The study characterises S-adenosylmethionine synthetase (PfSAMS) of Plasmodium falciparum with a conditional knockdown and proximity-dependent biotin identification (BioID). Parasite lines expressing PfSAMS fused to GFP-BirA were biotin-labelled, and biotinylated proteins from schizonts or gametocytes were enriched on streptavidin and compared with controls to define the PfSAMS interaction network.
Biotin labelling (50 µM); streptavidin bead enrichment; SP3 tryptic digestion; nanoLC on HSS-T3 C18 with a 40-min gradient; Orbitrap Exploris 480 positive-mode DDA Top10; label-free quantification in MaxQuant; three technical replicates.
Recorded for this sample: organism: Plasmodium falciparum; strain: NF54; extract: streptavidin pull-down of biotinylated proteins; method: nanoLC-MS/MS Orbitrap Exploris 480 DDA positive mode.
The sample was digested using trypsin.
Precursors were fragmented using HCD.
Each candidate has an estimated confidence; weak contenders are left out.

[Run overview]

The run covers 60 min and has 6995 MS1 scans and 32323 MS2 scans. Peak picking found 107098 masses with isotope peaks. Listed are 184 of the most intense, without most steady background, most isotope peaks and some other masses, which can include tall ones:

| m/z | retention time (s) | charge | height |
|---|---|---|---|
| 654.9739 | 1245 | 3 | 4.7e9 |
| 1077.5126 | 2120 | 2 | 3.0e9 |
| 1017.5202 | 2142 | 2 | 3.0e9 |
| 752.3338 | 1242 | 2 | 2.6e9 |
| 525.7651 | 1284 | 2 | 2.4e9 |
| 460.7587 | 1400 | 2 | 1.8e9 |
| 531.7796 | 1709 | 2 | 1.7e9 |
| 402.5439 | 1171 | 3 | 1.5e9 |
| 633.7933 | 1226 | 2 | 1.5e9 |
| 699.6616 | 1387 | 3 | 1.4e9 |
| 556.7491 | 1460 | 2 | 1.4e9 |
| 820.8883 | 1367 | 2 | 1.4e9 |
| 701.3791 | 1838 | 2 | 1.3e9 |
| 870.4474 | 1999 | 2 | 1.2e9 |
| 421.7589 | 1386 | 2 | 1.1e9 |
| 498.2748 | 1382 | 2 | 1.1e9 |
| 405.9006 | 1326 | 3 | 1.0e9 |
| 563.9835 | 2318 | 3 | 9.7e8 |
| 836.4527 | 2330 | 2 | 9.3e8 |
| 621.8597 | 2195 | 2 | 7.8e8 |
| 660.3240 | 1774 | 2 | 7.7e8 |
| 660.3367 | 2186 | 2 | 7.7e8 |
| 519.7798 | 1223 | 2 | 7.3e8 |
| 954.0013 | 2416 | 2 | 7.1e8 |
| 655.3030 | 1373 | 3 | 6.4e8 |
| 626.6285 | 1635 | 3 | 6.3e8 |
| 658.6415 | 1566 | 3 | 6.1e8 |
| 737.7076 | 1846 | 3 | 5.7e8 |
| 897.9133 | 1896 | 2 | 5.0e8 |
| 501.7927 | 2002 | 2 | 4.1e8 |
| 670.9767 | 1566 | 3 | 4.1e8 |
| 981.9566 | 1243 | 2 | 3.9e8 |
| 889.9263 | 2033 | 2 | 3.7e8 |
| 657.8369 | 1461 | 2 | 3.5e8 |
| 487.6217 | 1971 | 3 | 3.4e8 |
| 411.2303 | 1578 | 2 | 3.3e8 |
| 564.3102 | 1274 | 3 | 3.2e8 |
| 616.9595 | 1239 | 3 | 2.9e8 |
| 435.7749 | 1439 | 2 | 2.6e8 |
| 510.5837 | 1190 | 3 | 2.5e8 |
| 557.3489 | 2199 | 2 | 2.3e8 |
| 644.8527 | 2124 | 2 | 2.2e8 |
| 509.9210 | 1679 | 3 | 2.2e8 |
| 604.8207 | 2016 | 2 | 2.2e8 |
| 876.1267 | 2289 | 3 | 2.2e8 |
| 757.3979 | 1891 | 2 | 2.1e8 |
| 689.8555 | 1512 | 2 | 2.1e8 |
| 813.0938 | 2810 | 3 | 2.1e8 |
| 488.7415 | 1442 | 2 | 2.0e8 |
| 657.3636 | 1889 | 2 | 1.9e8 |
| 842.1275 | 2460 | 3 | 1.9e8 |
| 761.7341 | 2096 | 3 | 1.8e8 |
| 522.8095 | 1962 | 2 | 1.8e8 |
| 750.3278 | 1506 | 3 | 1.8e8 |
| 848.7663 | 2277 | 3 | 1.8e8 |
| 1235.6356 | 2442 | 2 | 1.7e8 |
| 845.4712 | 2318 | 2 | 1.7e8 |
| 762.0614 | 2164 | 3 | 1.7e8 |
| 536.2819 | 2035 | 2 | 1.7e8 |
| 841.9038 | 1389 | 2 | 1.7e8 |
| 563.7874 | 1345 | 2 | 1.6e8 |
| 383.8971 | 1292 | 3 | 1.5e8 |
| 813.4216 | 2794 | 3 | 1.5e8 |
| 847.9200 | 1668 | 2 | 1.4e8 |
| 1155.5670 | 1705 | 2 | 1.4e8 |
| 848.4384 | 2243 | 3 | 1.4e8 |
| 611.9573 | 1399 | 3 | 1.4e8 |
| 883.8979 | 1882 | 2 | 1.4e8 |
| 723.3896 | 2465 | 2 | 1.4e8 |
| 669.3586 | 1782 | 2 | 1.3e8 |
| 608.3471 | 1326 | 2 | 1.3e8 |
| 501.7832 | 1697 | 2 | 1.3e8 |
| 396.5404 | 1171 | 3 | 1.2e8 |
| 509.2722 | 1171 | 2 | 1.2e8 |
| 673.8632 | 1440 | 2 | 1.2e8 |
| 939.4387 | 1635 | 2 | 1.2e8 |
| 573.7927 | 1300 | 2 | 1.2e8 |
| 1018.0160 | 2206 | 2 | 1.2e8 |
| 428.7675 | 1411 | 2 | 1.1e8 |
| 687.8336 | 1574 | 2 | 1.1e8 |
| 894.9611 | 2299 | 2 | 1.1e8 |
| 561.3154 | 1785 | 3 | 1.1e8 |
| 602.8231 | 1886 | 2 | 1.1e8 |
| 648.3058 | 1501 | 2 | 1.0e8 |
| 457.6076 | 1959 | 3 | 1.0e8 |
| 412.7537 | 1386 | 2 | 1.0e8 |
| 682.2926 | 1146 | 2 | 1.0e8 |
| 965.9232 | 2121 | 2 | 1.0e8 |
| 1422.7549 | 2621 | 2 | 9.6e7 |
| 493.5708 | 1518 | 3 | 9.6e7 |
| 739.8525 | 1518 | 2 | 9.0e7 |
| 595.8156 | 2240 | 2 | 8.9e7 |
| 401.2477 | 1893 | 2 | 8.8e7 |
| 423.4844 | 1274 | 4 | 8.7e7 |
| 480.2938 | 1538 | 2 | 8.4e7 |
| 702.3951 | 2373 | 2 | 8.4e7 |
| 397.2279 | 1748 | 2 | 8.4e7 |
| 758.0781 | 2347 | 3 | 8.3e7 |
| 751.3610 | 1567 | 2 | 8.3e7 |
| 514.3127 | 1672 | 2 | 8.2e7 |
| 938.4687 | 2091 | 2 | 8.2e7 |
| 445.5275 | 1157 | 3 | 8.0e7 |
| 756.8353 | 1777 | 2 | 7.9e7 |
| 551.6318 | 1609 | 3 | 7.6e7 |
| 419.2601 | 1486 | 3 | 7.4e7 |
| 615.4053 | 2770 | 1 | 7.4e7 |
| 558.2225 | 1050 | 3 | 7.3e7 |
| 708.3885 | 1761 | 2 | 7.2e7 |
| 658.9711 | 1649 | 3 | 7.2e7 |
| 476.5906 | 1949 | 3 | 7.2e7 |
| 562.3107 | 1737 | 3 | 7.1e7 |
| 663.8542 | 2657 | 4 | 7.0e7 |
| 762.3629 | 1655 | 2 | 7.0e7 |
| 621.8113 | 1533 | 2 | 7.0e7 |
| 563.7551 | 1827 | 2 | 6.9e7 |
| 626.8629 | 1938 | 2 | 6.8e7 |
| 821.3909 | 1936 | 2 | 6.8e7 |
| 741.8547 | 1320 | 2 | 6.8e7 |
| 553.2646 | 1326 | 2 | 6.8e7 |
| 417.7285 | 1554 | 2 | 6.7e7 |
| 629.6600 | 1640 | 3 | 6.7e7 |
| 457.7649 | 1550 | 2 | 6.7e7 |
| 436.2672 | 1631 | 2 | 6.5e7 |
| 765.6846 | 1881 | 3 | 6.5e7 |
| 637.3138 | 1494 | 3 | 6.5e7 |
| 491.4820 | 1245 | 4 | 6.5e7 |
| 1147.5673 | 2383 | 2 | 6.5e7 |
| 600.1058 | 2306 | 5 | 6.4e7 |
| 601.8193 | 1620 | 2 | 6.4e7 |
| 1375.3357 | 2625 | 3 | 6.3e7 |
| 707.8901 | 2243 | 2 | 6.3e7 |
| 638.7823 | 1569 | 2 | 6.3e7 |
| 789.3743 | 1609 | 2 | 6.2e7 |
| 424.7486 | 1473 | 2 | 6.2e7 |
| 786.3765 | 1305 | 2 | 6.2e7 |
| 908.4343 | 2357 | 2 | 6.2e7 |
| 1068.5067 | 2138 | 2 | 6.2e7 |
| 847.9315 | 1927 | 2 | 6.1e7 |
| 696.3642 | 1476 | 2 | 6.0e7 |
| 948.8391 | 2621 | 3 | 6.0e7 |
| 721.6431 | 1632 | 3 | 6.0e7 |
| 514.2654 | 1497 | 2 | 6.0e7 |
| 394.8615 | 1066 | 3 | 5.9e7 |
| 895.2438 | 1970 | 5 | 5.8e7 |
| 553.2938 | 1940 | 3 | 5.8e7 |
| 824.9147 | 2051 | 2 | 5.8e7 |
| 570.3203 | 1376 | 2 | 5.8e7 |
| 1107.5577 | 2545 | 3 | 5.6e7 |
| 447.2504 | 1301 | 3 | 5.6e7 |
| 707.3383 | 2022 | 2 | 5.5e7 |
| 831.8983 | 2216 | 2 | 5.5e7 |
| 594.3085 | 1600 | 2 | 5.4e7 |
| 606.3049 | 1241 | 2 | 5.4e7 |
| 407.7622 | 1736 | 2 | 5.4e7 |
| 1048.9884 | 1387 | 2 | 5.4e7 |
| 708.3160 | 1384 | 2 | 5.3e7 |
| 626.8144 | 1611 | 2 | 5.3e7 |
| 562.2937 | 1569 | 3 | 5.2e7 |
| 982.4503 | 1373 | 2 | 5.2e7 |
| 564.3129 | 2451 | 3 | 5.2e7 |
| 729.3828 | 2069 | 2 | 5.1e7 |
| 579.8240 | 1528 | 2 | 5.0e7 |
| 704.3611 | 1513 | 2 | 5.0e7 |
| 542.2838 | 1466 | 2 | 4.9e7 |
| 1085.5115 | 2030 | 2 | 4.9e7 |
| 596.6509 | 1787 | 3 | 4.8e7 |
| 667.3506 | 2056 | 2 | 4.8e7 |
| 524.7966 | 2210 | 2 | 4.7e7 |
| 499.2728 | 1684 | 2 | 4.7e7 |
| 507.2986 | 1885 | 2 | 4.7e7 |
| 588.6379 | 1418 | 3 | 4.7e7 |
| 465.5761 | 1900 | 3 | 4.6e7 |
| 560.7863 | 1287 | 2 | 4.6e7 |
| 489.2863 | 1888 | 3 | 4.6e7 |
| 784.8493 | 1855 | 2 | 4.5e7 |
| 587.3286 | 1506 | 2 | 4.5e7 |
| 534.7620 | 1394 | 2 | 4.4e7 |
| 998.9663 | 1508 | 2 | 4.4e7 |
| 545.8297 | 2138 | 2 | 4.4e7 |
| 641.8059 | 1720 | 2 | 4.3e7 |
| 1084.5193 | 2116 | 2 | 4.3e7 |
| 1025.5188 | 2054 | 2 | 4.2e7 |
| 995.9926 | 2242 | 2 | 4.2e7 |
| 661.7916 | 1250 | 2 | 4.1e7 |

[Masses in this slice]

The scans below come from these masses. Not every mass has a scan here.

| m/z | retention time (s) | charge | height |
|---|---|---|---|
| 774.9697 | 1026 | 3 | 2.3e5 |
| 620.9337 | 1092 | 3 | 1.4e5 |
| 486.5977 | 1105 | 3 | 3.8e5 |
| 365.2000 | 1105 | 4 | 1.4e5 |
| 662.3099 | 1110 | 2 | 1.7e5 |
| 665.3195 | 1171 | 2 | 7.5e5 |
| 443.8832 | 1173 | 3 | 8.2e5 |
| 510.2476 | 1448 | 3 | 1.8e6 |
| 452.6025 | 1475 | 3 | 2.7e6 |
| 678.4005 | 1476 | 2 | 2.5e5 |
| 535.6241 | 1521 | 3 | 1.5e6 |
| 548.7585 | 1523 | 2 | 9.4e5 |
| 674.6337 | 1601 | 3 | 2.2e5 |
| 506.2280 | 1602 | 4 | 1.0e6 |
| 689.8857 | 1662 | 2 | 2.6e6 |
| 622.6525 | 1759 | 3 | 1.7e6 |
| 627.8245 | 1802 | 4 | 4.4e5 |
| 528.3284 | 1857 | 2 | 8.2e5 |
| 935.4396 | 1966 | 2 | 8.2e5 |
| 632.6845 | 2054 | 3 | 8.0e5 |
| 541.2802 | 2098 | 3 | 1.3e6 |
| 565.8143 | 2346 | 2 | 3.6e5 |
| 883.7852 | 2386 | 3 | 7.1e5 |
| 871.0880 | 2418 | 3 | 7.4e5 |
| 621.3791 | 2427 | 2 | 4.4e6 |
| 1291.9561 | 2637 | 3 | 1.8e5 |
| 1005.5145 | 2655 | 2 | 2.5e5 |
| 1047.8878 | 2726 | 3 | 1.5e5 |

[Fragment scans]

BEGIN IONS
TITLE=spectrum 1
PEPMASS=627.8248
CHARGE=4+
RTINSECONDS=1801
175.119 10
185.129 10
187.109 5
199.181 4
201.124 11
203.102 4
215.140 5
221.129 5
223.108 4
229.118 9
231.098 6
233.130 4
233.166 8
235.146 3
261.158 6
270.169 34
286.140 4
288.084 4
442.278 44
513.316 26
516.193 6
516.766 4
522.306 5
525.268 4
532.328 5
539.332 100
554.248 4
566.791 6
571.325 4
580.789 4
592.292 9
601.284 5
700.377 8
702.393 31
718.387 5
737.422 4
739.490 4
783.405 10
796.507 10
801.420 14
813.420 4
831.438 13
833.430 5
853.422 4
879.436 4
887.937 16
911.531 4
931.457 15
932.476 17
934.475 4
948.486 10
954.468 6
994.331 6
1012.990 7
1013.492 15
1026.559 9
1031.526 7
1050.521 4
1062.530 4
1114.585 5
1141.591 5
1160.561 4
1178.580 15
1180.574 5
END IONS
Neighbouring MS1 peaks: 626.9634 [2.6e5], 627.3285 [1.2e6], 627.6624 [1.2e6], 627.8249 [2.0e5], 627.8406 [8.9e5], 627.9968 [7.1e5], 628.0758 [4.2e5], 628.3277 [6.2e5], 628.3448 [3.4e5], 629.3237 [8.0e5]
Ions assigned:
  175.119 y1
  532.328 y4
  718.387 y6
  833.430 y7
  934.475 y8
  887.937 y15++
  592.292 y15+++
  1012.990 y17++
  1062.530 y18++
  185.129 b2
  931.457 b17++
  700.377 y6-H2O
  1160.561 y10-NH3
  580.789 y10-NH3++
  879.436 y15-NH3++
  1013.492 y17++ isotope
Shortlist:
  ALISVYSPNEEKDKTDADIMLR [90%]
Likely co-fragmented peptide: KPM(ox)VVETFTEYPPLGR, charge 3, m/z 627.33; its peaks: y4 442.278, y5 539.332, b5 571.325, y6 702.393, b7 801.420, y7 831.438, b8 948.486, b10 1178.580

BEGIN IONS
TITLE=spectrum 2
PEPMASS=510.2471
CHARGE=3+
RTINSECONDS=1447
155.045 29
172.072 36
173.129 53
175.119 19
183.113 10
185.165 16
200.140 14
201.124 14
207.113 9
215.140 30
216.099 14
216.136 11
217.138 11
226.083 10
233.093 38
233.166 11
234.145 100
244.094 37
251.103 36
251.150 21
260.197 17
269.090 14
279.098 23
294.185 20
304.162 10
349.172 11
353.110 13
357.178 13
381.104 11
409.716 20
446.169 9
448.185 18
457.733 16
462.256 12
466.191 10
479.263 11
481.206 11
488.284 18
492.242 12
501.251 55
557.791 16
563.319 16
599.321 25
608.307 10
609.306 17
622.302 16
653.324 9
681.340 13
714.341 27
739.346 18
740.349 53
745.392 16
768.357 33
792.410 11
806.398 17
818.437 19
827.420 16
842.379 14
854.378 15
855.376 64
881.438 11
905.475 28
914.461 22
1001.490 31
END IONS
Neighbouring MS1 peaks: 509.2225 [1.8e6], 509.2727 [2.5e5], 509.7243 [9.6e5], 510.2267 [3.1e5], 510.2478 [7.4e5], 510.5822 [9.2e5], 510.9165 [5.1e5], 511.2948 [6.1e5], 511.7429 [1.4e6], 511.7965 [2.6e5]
Ions assigned:
  234.145 y2
  349.172 y3
  462.256 y4
  599.321 y5
  714.341 y6
  827.420 y7
  914.461 y8
  457.733 y8++
  1001.490 y9
  501.251 y9++
  557.791 y10++
  172.072 b2
  216.136 y2-H2O
  492.242 y9-H2O++
  155.045 b2-NH3
  269.090 b3-NH3
  357.178 internal NEL
  479.263 internal LDHL
  481.206 internal DHLD
Shortlist:
  GNNELSSLDHLDSK [99%]

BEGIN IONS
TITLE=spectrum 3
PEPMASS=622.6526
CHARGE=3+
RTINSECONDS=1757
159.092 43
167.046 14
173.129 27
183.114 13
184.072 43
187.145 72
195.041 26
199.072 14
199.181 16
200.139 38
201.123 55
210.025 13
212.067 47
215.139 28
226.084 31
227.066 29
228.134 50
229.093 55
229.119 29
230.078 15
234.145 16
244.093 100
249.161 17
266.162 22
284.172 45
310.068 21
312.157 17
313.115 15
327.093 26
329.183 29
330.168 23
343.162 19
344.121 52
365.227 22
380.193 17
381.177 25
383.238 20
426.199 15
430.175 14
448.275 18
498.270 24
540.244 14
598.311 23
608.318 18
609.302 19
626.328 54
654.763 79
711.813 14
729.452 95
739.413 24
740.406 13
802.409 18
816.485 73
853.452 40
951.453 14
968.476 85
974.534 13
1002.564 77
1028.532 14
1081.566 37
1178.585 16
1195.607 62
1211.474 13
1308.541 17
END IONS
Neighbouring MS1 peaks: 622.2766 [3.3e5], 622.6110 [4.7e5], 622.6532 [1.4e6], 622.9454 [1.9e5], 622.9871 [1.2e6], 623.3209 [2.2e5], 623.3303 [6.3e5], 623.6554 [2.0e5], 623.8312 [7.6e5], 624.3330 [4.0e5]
Ions assigned:
  284.172 y2
  383.238 y3
  498.270 y4
  626.328 y5
  739.413 y6
  853.452 y7
  968.476 y8
  1081.566 y9
  1195.607 y10
  598.311 y10++
  229.093 b2
  344.121 b3
  266.162 y2-H2O
  365.227 y3-H2O
  608.318 y5-H2O
  609.302 y5-NH3
  951.453 y8-NH3
  1178.585 y10-NH3
  212.067 b2-NH3
  327.093 b3-NH3
  540.244 b5-H2O
  312.157 internal DIT-H2O
  329.183 internal TIN
  330.168 internal DIT
  343.162 internal NDI
Shortlist:
  NNDITINLDNIQDVHK [99%]
Likely co-fragmented peptide: DQWSPALTISK, charge 2, m/z 623.33; its peaks: y2 234.145, b2 244.093, b3 430.175, y4 448.275, y7 729.452, y8 816.485, y9 1002.564

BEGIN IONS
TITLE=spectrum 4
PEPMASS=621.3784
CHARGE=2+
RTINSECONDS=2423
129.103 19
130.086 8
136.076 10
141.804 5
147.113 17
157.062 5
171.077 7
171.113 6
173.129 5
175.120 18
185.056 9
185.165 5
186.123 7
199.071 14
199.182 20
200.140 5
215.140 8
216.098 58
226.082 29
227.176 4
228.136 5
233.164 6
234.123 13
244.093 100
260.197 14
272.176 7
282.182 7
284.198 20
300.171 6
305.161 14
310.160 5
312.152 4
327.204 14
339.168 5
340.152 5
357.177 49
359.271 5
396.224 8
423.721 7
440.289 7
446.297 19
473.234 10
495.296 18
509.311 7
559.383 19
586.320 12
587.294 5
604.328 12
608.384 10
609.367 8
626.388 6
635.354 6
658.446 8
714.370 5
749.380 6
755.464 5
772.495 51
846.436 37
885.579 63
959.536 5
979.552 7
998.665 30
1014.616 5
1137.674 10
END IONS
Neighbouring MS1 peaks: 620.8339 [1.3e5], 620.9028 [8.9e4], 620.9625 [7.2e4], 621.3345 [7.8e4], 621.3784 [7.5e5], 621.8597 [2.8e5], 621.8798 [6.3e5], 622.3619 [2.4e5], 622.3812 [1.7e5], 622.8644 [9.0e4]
Ions assigned:
  147.113 y1
  260.197 y2
  446.297 y4
  559.383 y5
  658.446 y6
  772.495 y7
  885.579 y8
  998.665 y9
  244.093 b2
  357.177 b3
  129.103 y1-H2O
  130.086 y1-NH3
  755.464 y7-NH3
  226.082 b2-H2O
  339.168 b3-H2O
  340.152 b3-NH3
  216.098 a2
  199.182 internal II-CO
  200.140 internal IN-CO
  227.176 internal II
  228.136 internal IN
  327.204 internal INV
  440.289 internal IINV
Shortlist:
  NEIINVLSVIK [99%]

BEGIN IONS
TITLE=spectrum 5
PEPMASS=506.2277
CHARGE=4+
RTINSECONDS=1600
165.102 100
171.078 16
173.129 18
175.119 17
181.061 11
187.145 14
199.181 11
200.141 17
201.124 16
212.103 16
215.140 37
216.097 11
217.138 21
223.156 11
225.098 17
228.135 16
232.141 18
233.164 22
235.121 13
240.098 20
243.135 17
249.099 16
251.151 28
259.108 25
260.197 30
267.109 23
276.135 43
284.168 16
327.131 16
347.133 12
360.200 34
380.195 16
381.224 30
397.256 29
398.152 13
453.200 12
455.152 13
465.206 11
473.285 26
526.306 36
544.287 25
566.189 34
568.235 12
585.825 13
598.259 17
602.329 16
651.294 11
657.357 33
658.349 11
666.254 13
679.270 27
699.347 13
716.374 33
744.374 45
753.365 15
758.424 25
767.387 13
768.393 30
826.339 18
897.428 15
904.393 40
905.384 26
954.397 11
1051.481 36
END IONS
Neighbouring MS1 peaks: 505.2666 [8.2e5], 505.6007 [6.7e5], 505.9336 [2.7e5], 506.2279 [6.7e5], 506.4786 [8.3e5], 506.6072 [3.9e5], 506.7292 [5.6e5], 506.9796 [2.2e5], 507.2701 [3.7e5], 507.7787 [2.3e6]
Ions assigned:
  260.197 y2
  397.256 y3
  526.306 y4
  744.374 y6
  904.393 y7
  1051.481 y8
  276.135 b2
  259.108 b2-NH3
  954.397 b8-NH3
  380.195 internal EHI
  398.152 internal MEH
  455.152 internal DDSH
Shortlist:
  FQQDDSHIFC(cam)SMEHIK [90%]

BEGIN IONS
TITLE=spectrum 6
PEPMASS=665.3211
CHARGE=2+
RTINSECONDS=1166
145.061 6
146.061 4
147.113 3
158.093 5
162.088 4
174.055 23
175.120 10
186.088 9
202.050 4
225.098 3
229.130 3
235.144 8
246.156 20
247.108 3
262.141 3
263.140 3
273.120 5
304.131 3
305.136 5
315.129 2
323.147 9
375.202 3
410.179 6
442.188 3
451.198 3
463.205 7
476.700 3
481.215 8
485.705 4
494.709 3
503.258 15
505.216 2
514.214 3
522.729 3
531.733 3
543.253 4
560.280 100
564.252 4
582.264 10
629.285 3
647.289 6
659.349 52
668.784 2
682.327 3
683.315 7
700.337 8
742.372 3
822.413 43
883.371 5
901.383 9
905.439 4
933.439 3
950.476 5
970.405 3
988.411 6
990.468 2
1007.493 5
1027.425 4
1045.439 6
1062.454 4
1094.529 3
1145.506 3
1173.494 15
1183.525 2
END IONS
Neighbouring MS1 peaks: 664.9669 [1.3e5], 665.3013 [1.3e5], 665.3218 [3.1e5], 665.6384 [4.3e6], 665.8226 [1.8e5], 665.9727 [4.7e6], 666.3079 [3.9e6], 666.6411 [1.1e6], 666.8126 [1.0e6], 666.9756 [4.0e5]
Ions assigned:
  147.113 y1
  262.141 y2
  629.285 b5
  742.372 b6
  905.439 b7
  1183.525 b9
Shortlist:
  IRDDEIYYDK [90%]

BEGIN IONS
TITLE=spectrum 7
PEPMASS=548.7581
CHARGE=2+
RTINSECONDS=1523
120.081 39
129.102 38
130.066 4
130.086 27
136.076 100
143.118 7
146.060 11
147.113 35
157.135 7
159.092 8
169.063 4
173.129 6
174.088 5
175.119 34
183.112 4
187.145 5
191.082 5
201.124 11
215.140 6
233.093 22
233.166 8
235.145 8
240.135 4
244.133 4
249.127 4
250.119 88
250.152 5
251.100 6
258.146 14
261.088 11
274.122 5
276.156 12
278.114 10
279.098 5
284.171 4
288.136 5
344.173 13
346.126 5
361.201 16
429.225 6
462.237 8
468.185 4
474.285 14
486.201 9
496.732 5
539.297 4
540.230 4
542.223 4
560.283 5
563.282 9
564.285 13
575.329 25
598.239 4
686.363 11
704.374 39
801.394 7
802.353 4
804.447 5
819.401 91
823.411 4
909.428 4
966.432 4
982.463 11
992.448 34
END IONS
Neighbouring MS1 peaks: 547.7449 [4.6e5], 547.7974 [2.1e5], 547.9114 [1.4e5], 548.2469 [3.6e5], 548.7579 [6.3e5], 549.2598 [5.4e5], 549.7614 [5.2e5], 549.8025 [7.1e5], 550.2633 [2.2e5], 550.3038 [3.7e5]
Ions assigned:
  175.119 y1
  361.201 y2
  474.285 y3
  575.329 y4
  704.374 y5
  819.401 y6
  982.463 y7
  278.114 b2
  344.173 y2-NH3
  686.363 y5-H2O
  801.394 y6-H2O
  261.088 b2-NH3
  250.119 a2
  187.145 internal TI-CO
  215.140 internal TI
  279.098 internal YD
  346.126 internal DET
  136.076 immonium Y
  159.092 immonium W
Shortlist:
  NYDETIWR [99%]

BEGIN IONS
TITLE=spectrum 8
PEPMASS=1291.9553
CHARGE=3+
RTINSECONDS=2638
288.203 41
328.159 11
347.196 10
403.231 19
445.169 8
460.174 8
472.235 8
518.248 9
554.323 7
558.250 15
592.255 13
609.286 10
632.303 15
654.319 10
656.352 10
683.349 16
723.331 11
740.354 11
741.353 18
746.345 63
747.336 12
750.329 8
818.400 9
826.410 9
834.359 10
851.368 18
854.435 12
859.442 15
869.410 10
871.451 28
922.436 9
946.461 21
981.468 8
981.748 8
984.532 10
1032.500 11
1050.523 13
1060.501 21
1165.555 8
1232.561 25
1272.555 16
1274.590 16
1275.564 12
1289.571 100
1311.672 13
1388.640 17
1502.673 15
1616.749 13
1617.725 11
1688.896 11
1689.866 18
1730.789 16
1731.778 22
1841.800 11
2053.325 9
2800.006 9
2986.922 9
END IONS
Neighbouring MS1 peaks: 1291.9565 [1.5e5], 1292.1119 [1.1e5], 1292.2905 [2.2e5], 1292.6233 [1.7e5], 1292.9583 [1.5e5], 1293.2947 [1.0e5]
Ions assigned:
  288.203 y2
  403.231 y3
  518.248 y4
  632.303 y5
  746.345 y6
  859.442 y7
  946.461 y8
  1060.501 y9
  1232.561 y11
  1289.571 y12
  1388.640 y13
  1502.673 y14
  1616.749 y15
  1730.789 y16
  871.451 b8
  984.532 b9
  1311.672 b12
  1272.555 y12-NH3
  1841.800 y17-NH3
  740.354 b7-H2O
  741.353 b7-NH3
  854.435 b8-NH3
  328.159 internal NNV
  445.169 internal SENN
  1731.778 y16 isotope
Shortlist:
  SLISENNIINNVIDESFLQNNNVGGDNSINNDDIR [99%]

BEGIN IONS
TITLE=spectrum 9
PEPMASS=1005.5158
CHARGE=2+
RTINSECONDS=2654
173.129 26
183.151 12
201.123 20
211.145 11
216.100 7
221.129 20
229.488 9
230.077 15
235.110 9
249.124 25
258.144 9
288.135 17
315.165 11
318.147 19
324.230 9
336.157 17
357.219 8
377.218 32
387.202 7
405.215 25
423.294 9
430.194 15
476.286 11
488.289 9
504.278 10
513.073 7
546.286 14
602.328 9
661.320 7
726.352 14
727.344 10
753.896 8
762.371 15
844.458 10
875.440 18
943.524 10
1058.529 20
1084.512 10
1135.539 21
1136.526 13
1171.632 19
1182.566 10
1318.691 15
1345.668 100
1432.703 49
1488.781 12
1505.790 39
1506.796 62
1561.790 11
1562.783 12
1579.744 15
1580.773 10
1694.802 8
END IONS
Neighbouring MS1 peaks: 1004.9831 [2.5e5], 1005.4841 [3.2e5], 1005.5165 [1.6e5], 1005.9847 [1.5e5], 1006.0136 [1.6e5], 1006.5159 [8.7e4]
Ions assigned:
  488.289 y4
  602.328 y5
  844.458 y7
  943.524 y8
  1171.632 y10
  1318.691 y11
  1561.790 y13
  249.124 b2
  336.157 b3
  357.219 y3-NH3
  318.147 b3-H2O
  221.129 a2
  1562.783 y13 isotope
Shortlist:
  TFSINEFLDVELNNNLK [99%]
Likely co-fragmented peptide: SLNDFSPLEMLTDEEIR, charge 2, m/z 1004.98; its peaks: b2 201.123, b3 315.165, b4 430.194, y4 546.286, y5 661.320, y9 1135.539, y11 1345.668, y12 1432.703, y14 1694.802

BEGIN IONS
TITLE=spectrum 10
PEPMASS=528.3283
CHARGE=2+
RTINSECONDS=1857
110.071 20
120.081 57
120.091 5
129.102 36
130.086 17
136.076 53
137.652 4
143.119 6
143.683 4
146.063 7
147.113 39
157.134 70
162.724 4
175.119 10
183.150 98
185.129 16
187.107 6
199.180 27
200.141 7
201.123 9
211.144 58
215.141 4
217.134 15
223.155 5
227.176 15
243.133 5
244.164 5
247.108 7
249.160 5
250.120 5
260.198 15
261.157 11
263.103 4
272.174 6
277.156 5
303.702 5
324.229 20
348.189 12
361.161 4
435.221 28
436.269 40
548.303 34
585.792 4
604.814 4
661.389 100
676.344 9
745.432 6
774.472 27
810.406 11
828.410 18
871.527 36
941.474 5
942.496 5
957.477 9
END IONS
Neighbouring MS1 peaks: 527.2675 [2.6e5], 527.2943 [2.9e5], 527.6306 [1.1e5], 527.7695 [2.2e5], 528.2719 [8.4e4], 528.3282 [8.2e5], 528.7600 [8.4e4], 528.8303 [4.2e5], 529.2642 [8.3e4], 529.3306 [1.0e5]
Ions assigned:
  147.113 y1
  261.157 y2
  348.189 y3
  435.221 y4
  548.303 y5
  661.389 y6
  774.472 y7
  871.527 y8
  436.269 y8++
  185.129 b2
  129.102 y1-H2O
  130.086 y1-NH3
  157.134 a2
  183.150 internal LP-CO
  199.180 internal II-CO
  201.123 internal LS
  211.144 internal LP
  227.176 internal II
  324.229 internal LPI
Shortlist:
  ALPIILSSNK [99%]

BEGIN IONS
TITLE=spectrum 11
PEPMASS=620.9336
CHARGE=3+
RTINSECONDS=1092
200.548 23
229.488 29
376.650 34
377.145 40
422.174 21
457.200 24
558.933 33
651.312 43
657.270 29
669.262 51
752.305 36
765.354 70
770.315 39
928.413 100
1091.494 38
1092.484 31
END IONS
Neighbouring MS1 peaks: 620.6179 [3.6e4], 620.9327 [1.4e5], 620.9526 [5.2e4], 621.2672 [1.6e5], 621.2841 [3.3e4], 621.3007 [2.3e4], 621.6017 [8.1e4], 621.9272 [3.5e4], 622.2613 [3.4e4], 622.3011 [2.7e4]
Ions assigned:
  651.312 y5
  765.354 y6
  928.413 y7
  1091.494 y8
  669.262 b6
  770.315 b7
  752.305 b7-H2O
  376.650 b7-H2O++
  377.145 b7-NH3++
Shortlist:
  TDHSNNTYYNENNFK [90%]

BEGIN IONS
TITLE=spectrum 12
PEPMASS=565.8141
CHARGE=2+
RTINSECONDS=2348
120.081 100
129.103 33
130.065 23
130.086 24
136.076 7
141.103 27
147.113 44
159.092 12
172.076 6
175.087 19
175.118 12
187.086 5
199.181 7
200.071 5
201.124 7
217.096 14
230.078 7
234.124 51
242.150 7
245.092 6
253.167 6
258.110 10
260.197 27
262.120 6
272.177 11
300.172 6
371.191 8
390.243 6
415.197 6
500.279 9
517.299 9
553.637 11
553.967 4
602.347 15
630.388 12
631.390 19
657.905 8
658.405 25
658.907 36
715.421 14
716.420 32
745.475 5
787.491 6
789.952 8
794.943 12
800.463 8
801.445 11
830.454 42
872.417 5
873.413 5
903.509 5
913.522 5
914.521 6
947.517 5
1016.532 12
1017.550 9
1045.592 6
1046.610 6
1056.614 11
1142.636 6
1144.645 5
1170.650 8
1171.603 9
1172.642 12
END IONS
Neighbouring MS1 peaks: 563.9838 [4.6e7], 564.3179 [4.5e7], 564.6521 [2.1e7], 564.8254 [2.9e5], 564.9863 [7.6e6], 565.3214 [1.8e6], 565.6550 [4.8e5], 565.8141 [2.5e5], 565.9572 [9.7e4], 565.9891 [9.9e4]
Ions assigned: nothing assigned
Shortlist: not identified

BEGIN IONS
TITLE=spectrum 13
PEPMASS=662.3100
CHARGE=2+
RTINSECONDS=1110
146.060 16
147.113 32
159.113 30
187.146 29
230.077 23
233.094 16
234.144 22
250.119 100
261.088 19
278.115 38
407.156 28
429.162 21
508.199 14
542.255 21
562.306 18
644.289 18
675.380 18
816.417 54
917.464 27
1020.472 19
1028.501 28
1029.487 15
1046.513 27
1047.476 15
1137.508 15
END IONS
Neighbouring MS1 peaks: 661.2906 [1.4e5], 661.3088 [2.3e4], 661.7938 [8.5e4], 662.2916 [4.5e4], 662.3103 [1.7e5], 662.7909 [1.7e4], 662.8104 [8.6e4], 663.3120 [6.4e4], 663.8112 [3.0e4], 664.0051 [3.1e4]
Ions assigned:
  147.113 y1
  816.417 y7
  917.464 y8
  1046.513 y9
  278.115 b2
  407.156 b3
  508.199 b4
  1028.501 y9-H2O
  1029.487 y9-NH3
  261.088 b2-NH3
  250.119 a2
  429.162 internal PSDE
Shortlist:
  NYETPSDEIQK [85%]

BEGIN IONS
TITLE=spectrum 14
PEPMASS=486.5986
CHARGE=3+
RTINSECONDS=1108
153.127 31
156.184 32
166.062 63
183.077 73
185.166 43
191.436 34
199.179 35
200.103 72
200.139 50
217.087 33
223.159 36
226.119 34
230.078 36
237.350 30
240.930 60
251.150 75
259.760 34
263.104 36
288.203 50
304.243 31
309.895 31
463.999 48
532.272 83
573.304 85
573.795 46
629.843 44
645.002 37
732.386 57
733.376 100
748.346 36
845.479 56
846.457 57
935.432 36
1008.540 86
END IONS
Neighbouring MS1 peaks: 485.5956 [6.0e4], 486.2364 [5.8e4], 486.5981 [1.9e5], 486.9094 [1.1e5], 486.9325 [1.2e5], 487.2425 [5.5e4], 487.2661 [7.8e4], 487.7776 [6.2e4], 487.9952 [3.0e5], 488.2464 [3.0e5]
Ions assigned:
  732.386 y6
  845.479 y7
  1008.540 y8
  573.304 y9++
  629.843 y10++
  200.103 b2
  183.077 b2-NH3
Shortlist:
  AQIHYIDKDNIK [90%]

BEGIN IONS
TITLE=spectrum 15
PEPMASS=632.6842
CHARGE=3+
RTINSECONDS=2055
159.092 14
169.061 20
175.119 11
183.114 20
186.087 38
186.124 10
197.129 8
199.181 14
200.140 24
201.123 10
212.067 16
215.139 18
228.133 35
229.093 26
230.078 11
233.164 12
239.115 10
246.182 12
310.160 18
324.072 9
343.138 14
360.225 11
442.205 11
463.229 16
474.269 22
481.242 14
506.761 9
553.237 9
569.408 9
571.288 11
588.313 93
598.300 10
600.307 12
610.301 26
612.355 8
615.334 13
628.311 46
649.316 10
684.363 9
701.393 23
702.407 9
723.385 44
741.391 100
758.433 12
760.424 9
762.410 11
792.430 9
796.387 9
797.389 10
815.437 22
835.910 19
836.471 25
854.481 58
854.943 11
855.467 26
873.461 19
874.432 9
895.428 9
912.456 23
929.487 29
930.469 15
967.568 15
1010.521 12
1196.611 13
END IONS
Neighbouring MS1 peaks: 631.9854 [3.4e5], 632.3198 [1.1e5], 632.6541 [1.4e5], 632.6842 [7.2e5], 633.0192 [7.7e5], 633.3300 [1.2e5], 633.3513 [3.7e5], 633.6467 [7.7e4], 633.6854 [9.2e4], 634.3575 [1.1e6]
Ions assigned:
  246.182 y2
  360.225 y3
  474.269 y4
  588.313 y5
  701.393 y6
  815.437 y7
  929.487 y8
  481.242 b4
  628.311 b5
  741.391 b6
  854.481 b7
  967.568 b8
  571.288 y5-NH3
  684.363 y6-NH3
  912.456 y8-NH3
  463.229 b4-H2O
  610.301 b5-H2O
  723.385 b6-H2O
  836.471 b7-H2O
  215.139 a2
  200.140 internal LN-CO
  228.133 internal LN
  229.093 internal NN
  239.115 internal TH
  343.138 internal NNN
  442.205 internal NNNV
Shortlist:
  ELTHFLILNNINNNVK [99%]

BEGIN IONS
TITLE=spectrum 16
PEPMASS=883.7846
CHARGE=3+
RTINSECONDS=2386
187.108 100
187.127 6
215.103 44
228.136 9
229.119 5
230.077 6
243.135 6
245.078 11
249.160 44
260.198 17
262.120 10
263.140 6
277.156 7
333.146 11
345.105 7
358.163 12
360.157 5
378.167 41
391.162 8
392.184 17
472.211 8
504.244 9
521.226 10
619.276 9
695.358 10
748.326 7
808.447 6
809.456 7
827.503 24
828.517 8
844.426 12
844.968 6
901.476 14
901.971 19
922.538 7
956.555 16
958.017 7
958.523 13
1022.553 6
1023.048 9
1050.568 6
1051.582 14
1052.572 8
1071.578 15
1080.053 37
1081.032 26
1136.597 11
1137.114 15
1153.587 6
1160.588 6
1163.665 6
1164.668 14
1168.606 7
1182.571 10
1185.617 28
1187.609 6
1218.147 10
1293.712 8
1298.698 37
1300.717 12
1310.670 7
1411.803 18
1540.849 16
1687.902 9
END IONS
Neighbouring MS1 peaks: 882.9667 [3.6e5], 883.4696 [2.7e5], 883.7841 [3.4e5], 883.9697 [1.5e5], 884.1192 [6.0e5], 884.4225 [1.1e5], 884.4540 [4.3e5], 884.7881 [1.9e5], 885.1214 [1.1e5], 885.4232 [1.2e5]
Ions assigned:
  260.198 y2
  827.503 y7
  956.555 y8
  1071.578 y9
  1185.617 y10
  1298.698 y11
  1411.803 y12
  1540.849 y13
  1687.902 y14
  901.476 y15++
  958.017 y16++
  1022.553 y17++
  1080.053 y18++
  1136.597 y19++
  215.103 b2
  378.167 b3
  1168.606 y10-NH3
  360.157 b3-H2O
  187.108 a2
  228.136 internal LN
  229.119 internal ID
  230.077 internal ND
  243.135 internal EL
  245.078 internal DE
  249.160 internal YI-CO
  262.120 internal NF
  263.140 internal VY
  277.156 internal YI
  358.163 internal IDE
  391.162 internal NFE
  392.184 internal YID
  521.226 internal YIDE
  901.971 y15++ isotope
  958.523 y16++ isotope
  1023.048 y17++ isotope
Shortlist:
  DVYIDELNFEILNDEPNKVELK [99%]

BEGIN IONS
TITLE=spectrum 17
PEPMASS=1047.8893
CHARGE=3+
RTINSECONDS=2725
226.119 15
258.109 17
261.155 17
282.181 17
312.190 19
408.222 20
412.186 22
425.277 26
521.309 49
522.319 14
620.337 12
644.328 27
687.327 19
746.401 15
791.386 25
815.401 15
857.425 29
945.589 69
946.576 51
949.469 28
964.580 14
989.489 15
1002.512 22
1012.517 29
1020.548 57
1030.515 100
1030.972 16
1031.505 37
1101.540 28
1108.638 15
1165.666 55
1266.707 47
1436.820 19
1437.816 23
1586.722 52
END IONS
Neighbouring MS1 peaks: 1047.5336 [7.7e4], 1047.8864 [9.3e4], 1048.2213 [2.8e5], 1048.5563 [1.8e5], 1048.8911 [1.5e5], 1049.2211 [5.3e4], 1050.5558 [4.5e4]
Ions assigned:
  261.155 y2
  408.222 y3
  521.309 y4
  945.589 y8
  1108.638 y9
  1165.666 y10
  1266.707 y11
  1436.820 y13
  1030.515 b10
  1101.540 b11
  282.181 b3-H2O
  1002.512 a10
  258.109 internal QE
  312.190 internal PTL
  425.277 internal PTLI
  1437.816 y13 isotope
Shortlist:
  LVSIDATSENALAQEYGITGYPTLILFNK [90%]

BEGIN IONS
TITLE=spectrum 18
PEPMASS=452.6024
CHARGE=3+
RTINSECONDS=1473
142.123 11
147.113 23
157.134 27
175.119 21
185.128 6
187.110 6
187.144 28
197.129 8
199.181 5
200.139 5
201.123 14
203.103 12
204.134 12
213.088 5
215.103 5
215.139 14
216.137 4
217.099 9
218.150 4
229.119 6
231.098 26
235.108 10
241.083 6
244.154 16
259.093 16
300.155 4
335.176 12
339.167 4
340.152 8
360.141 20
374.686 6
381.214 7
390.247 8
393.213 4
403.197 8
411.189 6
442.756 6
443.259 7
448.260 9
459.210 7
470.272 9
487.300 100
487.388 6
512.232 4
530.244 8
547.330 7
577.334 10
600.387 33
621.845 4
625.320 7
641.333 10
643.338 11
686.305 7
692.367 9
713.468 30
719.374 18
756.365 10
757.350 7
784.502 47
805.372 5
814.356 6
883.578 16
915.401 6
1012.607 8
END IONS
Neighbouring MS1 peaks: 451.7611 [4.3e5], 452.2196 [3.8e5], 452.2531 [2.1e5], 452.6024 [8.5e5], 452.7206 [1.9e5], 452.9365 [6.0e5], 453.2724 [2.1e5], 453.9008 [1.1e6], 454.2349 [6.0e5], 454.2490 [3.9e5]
Ions assigned:
  175.119 y1
  390.247 y3
  487.300 y4
  244.154 y4++
  600.387 y5
  713.468 y6
  784.502 y7
  883.578 y8
  1012.607 y9
  621.845 y11++
  215.139 b2
  643.338 b6
  187.110 y3-NH3++
  470.272 y4-NH3
  197.129 b2-H2O
  625.320 b6-H2O
  187.144 a2
  157.134 internal AI-CO
  185.128 internal AI
  201.123 internal EV-CO
  203.103 internal TE-CO
  213.088 internal TE-H2O
  229.119 internal EV
  231.098 internal TE
  241.083 internal EE-H2O
  259.093 internal EE
  300.155 internal EVA
  360.141 internal TEE
  459.210 internal TEEV
Shortlist:
  ITEEVAIIPSKR [99%]

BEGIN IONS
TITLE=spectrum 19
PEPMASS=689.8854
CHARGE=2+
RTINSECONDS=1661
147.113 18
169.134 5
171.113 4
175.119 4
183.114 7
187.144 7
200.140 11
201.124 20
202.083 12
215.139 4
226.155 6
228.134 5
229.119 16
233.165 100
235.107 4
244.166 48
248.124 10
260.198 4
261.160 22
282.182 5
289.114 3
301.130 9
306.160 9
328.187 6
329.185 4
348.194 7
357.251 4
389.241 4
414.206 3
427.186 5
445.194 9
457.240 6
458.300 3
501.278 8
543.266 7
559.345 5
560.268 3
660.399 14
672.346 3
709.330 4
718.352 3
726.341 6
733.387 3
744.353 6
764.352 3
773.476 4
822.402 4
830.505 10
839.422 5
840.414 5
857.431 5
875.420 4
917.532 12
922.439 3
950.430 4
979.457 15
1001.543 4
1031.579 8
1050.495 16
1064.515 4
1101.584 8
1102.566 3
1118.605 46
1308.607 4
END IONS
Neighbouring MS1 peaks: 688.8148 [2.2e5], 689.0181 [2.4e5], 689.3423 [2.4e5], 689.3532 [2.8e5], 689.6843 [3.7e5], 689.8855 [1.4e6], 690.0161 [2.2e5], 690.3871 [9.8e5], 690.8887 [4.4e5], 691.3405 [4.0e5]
Ions assigned:
  147.113 y1
  244.166 y2
  357.251 y3
  458.300 y4
  559.345 y5
  660.399 y6
  773.476 y7
  830.505 y8
  917.532 y9
  1031.579 y10
  1118.605 y11
  261.160 b2
  348.194 b3
  226.155 y2-H2O
  1101.584 y11-NH3
  233.165 a2
  171.113 internal GI
  183.114 internal IS-H2O
  187.144 internal IT-CO
  201.124 internal IS
  202.083 internal SN
  215.139 internal IT
  289.114 internal SNS
Shortlist:
  FISNSGITTTIPK [99%]

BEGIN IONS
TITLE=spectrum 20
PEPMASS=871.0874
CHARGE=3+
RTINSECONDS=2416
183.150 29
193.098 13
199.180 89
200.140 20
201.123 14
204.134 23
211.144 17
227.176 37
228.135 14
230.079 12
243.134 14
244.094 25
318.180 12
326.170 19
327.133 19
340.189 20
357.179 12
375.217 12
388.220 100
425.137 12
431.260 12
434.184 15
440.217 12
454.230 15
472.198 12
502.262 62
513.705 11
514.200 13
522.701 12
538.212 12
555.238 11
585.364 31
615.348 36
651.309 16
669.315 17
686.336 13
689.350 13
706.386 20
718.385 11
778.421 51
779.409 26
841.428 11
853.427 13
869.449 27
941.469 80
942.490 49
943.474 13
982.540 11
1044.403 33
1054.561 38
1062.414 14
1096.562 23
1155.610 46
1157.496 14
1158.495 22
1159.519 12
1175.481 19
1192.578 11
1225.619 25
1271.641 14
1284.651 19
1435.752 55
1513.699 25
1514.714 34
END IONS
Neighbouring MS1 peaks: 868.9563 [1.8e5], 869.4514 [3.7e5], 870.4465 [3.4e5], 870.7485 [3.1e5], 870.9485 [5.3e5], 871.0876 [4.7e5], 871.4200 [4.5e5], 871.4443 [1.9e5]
Ions assigned: nothing assigned
Shortlist: unidentified
Some peaks fit a peptide that may have been co-isolated: LLDNETLYYLNPSGK, charge 2, m/z 870.45; its peaks: y2 204.134, b2 227.176, y4 388.220, y5 502.262, y6 615.348, b6 686.336, y8 941.469, y9 1054.561, y10 1155.610, y11 1284.651

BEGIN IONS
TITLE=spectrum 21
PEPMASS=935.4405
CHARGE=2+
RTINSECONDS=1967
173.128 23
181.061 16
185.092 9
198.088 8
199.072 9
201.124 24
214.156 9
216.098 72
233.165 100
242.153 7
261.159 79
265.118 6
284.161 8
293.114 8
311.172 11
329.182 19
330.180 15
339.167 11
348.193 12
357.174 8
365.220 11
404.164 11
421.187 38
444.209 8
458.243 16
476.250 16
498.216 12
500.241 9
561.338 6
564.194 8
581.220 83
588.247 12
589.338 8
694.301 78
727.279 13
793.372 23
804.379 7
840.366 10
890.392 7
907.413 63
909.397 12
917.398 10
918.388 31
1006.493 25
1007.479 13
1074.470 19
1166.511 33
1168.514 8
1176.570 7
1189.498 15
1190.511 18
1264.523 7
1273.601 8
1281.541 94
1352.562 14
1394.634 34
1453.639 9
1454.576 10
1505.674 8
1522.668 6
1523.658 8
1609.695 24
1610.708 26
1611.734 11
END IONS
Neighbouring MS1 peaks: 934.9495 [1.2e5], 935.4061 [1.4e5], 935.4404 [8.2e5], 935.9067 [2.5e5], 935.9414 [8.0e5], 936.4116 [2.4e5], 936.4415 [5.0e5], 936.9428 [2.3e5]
Ions assigned:
  421.187 y3
  581.220 y4
  694.301 y5
  793.372 y6
  907.413 y7
  1006.493 y8
  1166.511 y9
  1281.541 y10
  1394.634 y11
  1522.668 y12
  261.159 b2
  348.193 b3
  476.250 b4
  589.338 b5
  1176.570 b10
  1609.695 b13
  404.164 y3-NH3
  564.194 y4-NH3
  890.392 y7-NH3
  1264.523 y10-NH3
  1505.674 y12-NH3
  330.180 b3-H2O
  458.243 b4-H2O
  233.165 a2
  561.338 a5
  173.128 internal LS-CO
  198.088 internal SQ-H2O
  201.124 internal LS
  216.098 internal SQ
  311.172 internal LSQ-H2O
  329.182 internal LSQ
  357.174 internal QID
  444.209 internal SQID
  1610.708 b13 isotope
Shortlist:
  FLSQIDC(cam)VNVLC(cam)C(cam)NK [99%]

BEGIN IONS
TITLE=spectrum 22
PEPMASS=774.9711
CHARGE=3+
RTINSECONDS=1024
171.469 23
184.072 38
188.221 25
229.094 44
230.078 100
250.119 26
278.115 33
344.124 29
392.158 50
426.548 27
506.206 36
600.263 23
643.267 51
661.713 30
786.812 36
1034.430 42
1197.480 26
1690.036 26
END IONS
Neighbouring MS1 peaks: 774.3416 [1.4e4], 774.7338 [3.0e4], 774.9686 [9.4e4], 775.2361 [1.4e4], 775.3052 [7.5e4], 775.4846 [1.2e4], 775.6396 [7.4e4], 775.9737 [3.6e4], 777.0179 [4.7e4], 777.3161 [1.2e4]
Ions assigned:
  506.206 y4
  643.267 y5
  1034.430 y8
  1197.480 y9
  230.078 b2
  344.124 b3
  229.094 internal NN
  250.119 internal NY-CO
  278.115 internal NY
  392.158 internal NYN
Shortlist:
  NDNYNNYNNYNNYHDEDK [90%]

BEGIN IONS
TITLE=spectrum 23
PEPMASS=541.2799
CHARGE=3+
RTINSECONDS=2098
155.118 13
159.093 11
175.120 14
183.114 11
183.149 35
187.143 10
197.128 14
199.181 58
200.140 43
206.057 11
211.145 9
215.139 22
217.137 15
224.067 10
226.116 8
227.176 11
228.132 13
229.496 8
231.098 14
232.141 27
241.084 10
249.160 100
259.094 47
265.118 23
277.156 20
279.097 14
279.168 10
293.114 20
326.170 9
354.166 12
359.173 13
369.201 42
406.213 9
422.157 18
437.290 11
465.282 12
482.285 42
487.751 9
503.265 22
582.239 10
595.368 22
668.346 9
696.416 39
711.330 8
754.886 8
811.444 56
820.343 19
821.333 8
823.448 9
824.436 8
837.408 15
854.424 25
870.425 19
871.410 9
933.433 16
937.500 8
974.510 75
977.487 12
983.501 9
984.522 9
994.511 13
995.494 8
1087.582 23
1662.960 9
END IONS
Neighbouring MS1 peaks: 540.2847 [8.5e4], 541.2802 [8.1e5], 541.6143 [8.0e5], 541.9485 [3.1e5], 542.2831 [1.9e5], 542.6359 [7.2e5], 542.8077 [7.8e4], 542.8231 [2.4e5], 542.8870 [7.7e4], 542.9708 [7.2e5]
Ions assigned:
  175.120 y1
  232.141 y2
  369.201 y3
  482.285 y4
  595.368 y5
  696.416 y6
  811.444 y7
  974.510 y8
  1087.582 y9
  277.156 b2
  249.160 a2
  422.157 internal YEE
  465.282 internal TLLH
Shortlist:
  LYEEIYDTLLHGR [99%]

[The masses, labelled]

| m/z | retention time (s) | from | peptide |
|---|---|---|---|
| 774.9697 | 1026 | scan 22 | NDNYNNYNNYNNYHDEDK |
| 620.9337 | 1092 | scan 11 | TDHSNNTYYNENNFK |
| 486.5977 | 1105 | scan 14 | AQIHYIDKDNIK |
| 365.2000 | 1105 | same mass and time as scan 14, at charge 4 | AQIHYIDKDNIK |
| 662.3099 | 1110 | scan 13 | NYETPSDEIQK |
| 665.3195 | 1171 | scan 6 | IRDDEIYYDK |
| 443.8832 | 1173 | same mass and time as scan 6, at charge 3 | IRDDEIYYDK |
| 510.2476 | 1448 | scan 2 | GNNELSSLDHLDSK |
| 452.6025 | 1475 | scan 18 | ITEEVAIIPSKR |
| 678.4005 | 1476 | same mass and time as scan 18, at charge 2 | ITEEVAIIPSKR |
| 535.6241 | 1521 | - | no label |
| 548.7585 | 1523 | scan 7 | NYDETIWR |
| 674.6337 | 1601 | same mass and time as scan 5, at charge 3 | FQQDDSHIFC(cam)SMEHIK |
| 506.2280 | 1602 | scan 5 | FQQDDSHIFC(cam)SMEHIK |
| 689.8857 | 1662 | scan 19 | FISNSGITTTIPK |
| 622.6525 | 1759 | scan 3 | NNDITINLDNIQDVHK |
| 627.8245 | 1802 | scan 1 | ALISVYSPNEEKDKTDADIMLR |
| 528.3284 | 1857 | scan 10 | ALPIILSSNK |
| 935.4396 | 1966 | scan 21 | FLSQIDC(cam)VNVLC(cam)C(cam)NK |
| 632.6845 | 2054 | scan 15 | ELTHFLILNNINNNVK |
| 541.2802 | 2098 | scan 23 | LYEEIYDTLLHGR |
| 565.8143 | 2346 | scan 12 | no label |
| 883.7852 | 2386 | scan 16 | DVYIDELNFEILNDEPNKVELK |
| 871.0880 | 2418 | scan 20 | no label |
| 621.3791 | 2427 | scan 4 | NEIINVLSVIK |
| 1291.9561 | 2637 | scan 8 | SLISENNIINNVIDESFLQNNNVGGDNSINNDDIR |
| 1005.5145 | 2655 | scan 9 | TFSINEFLDVELNNNLK |
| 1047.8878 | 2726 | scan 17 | LVSIDATSENALAQEYGITGYPTLILFNK |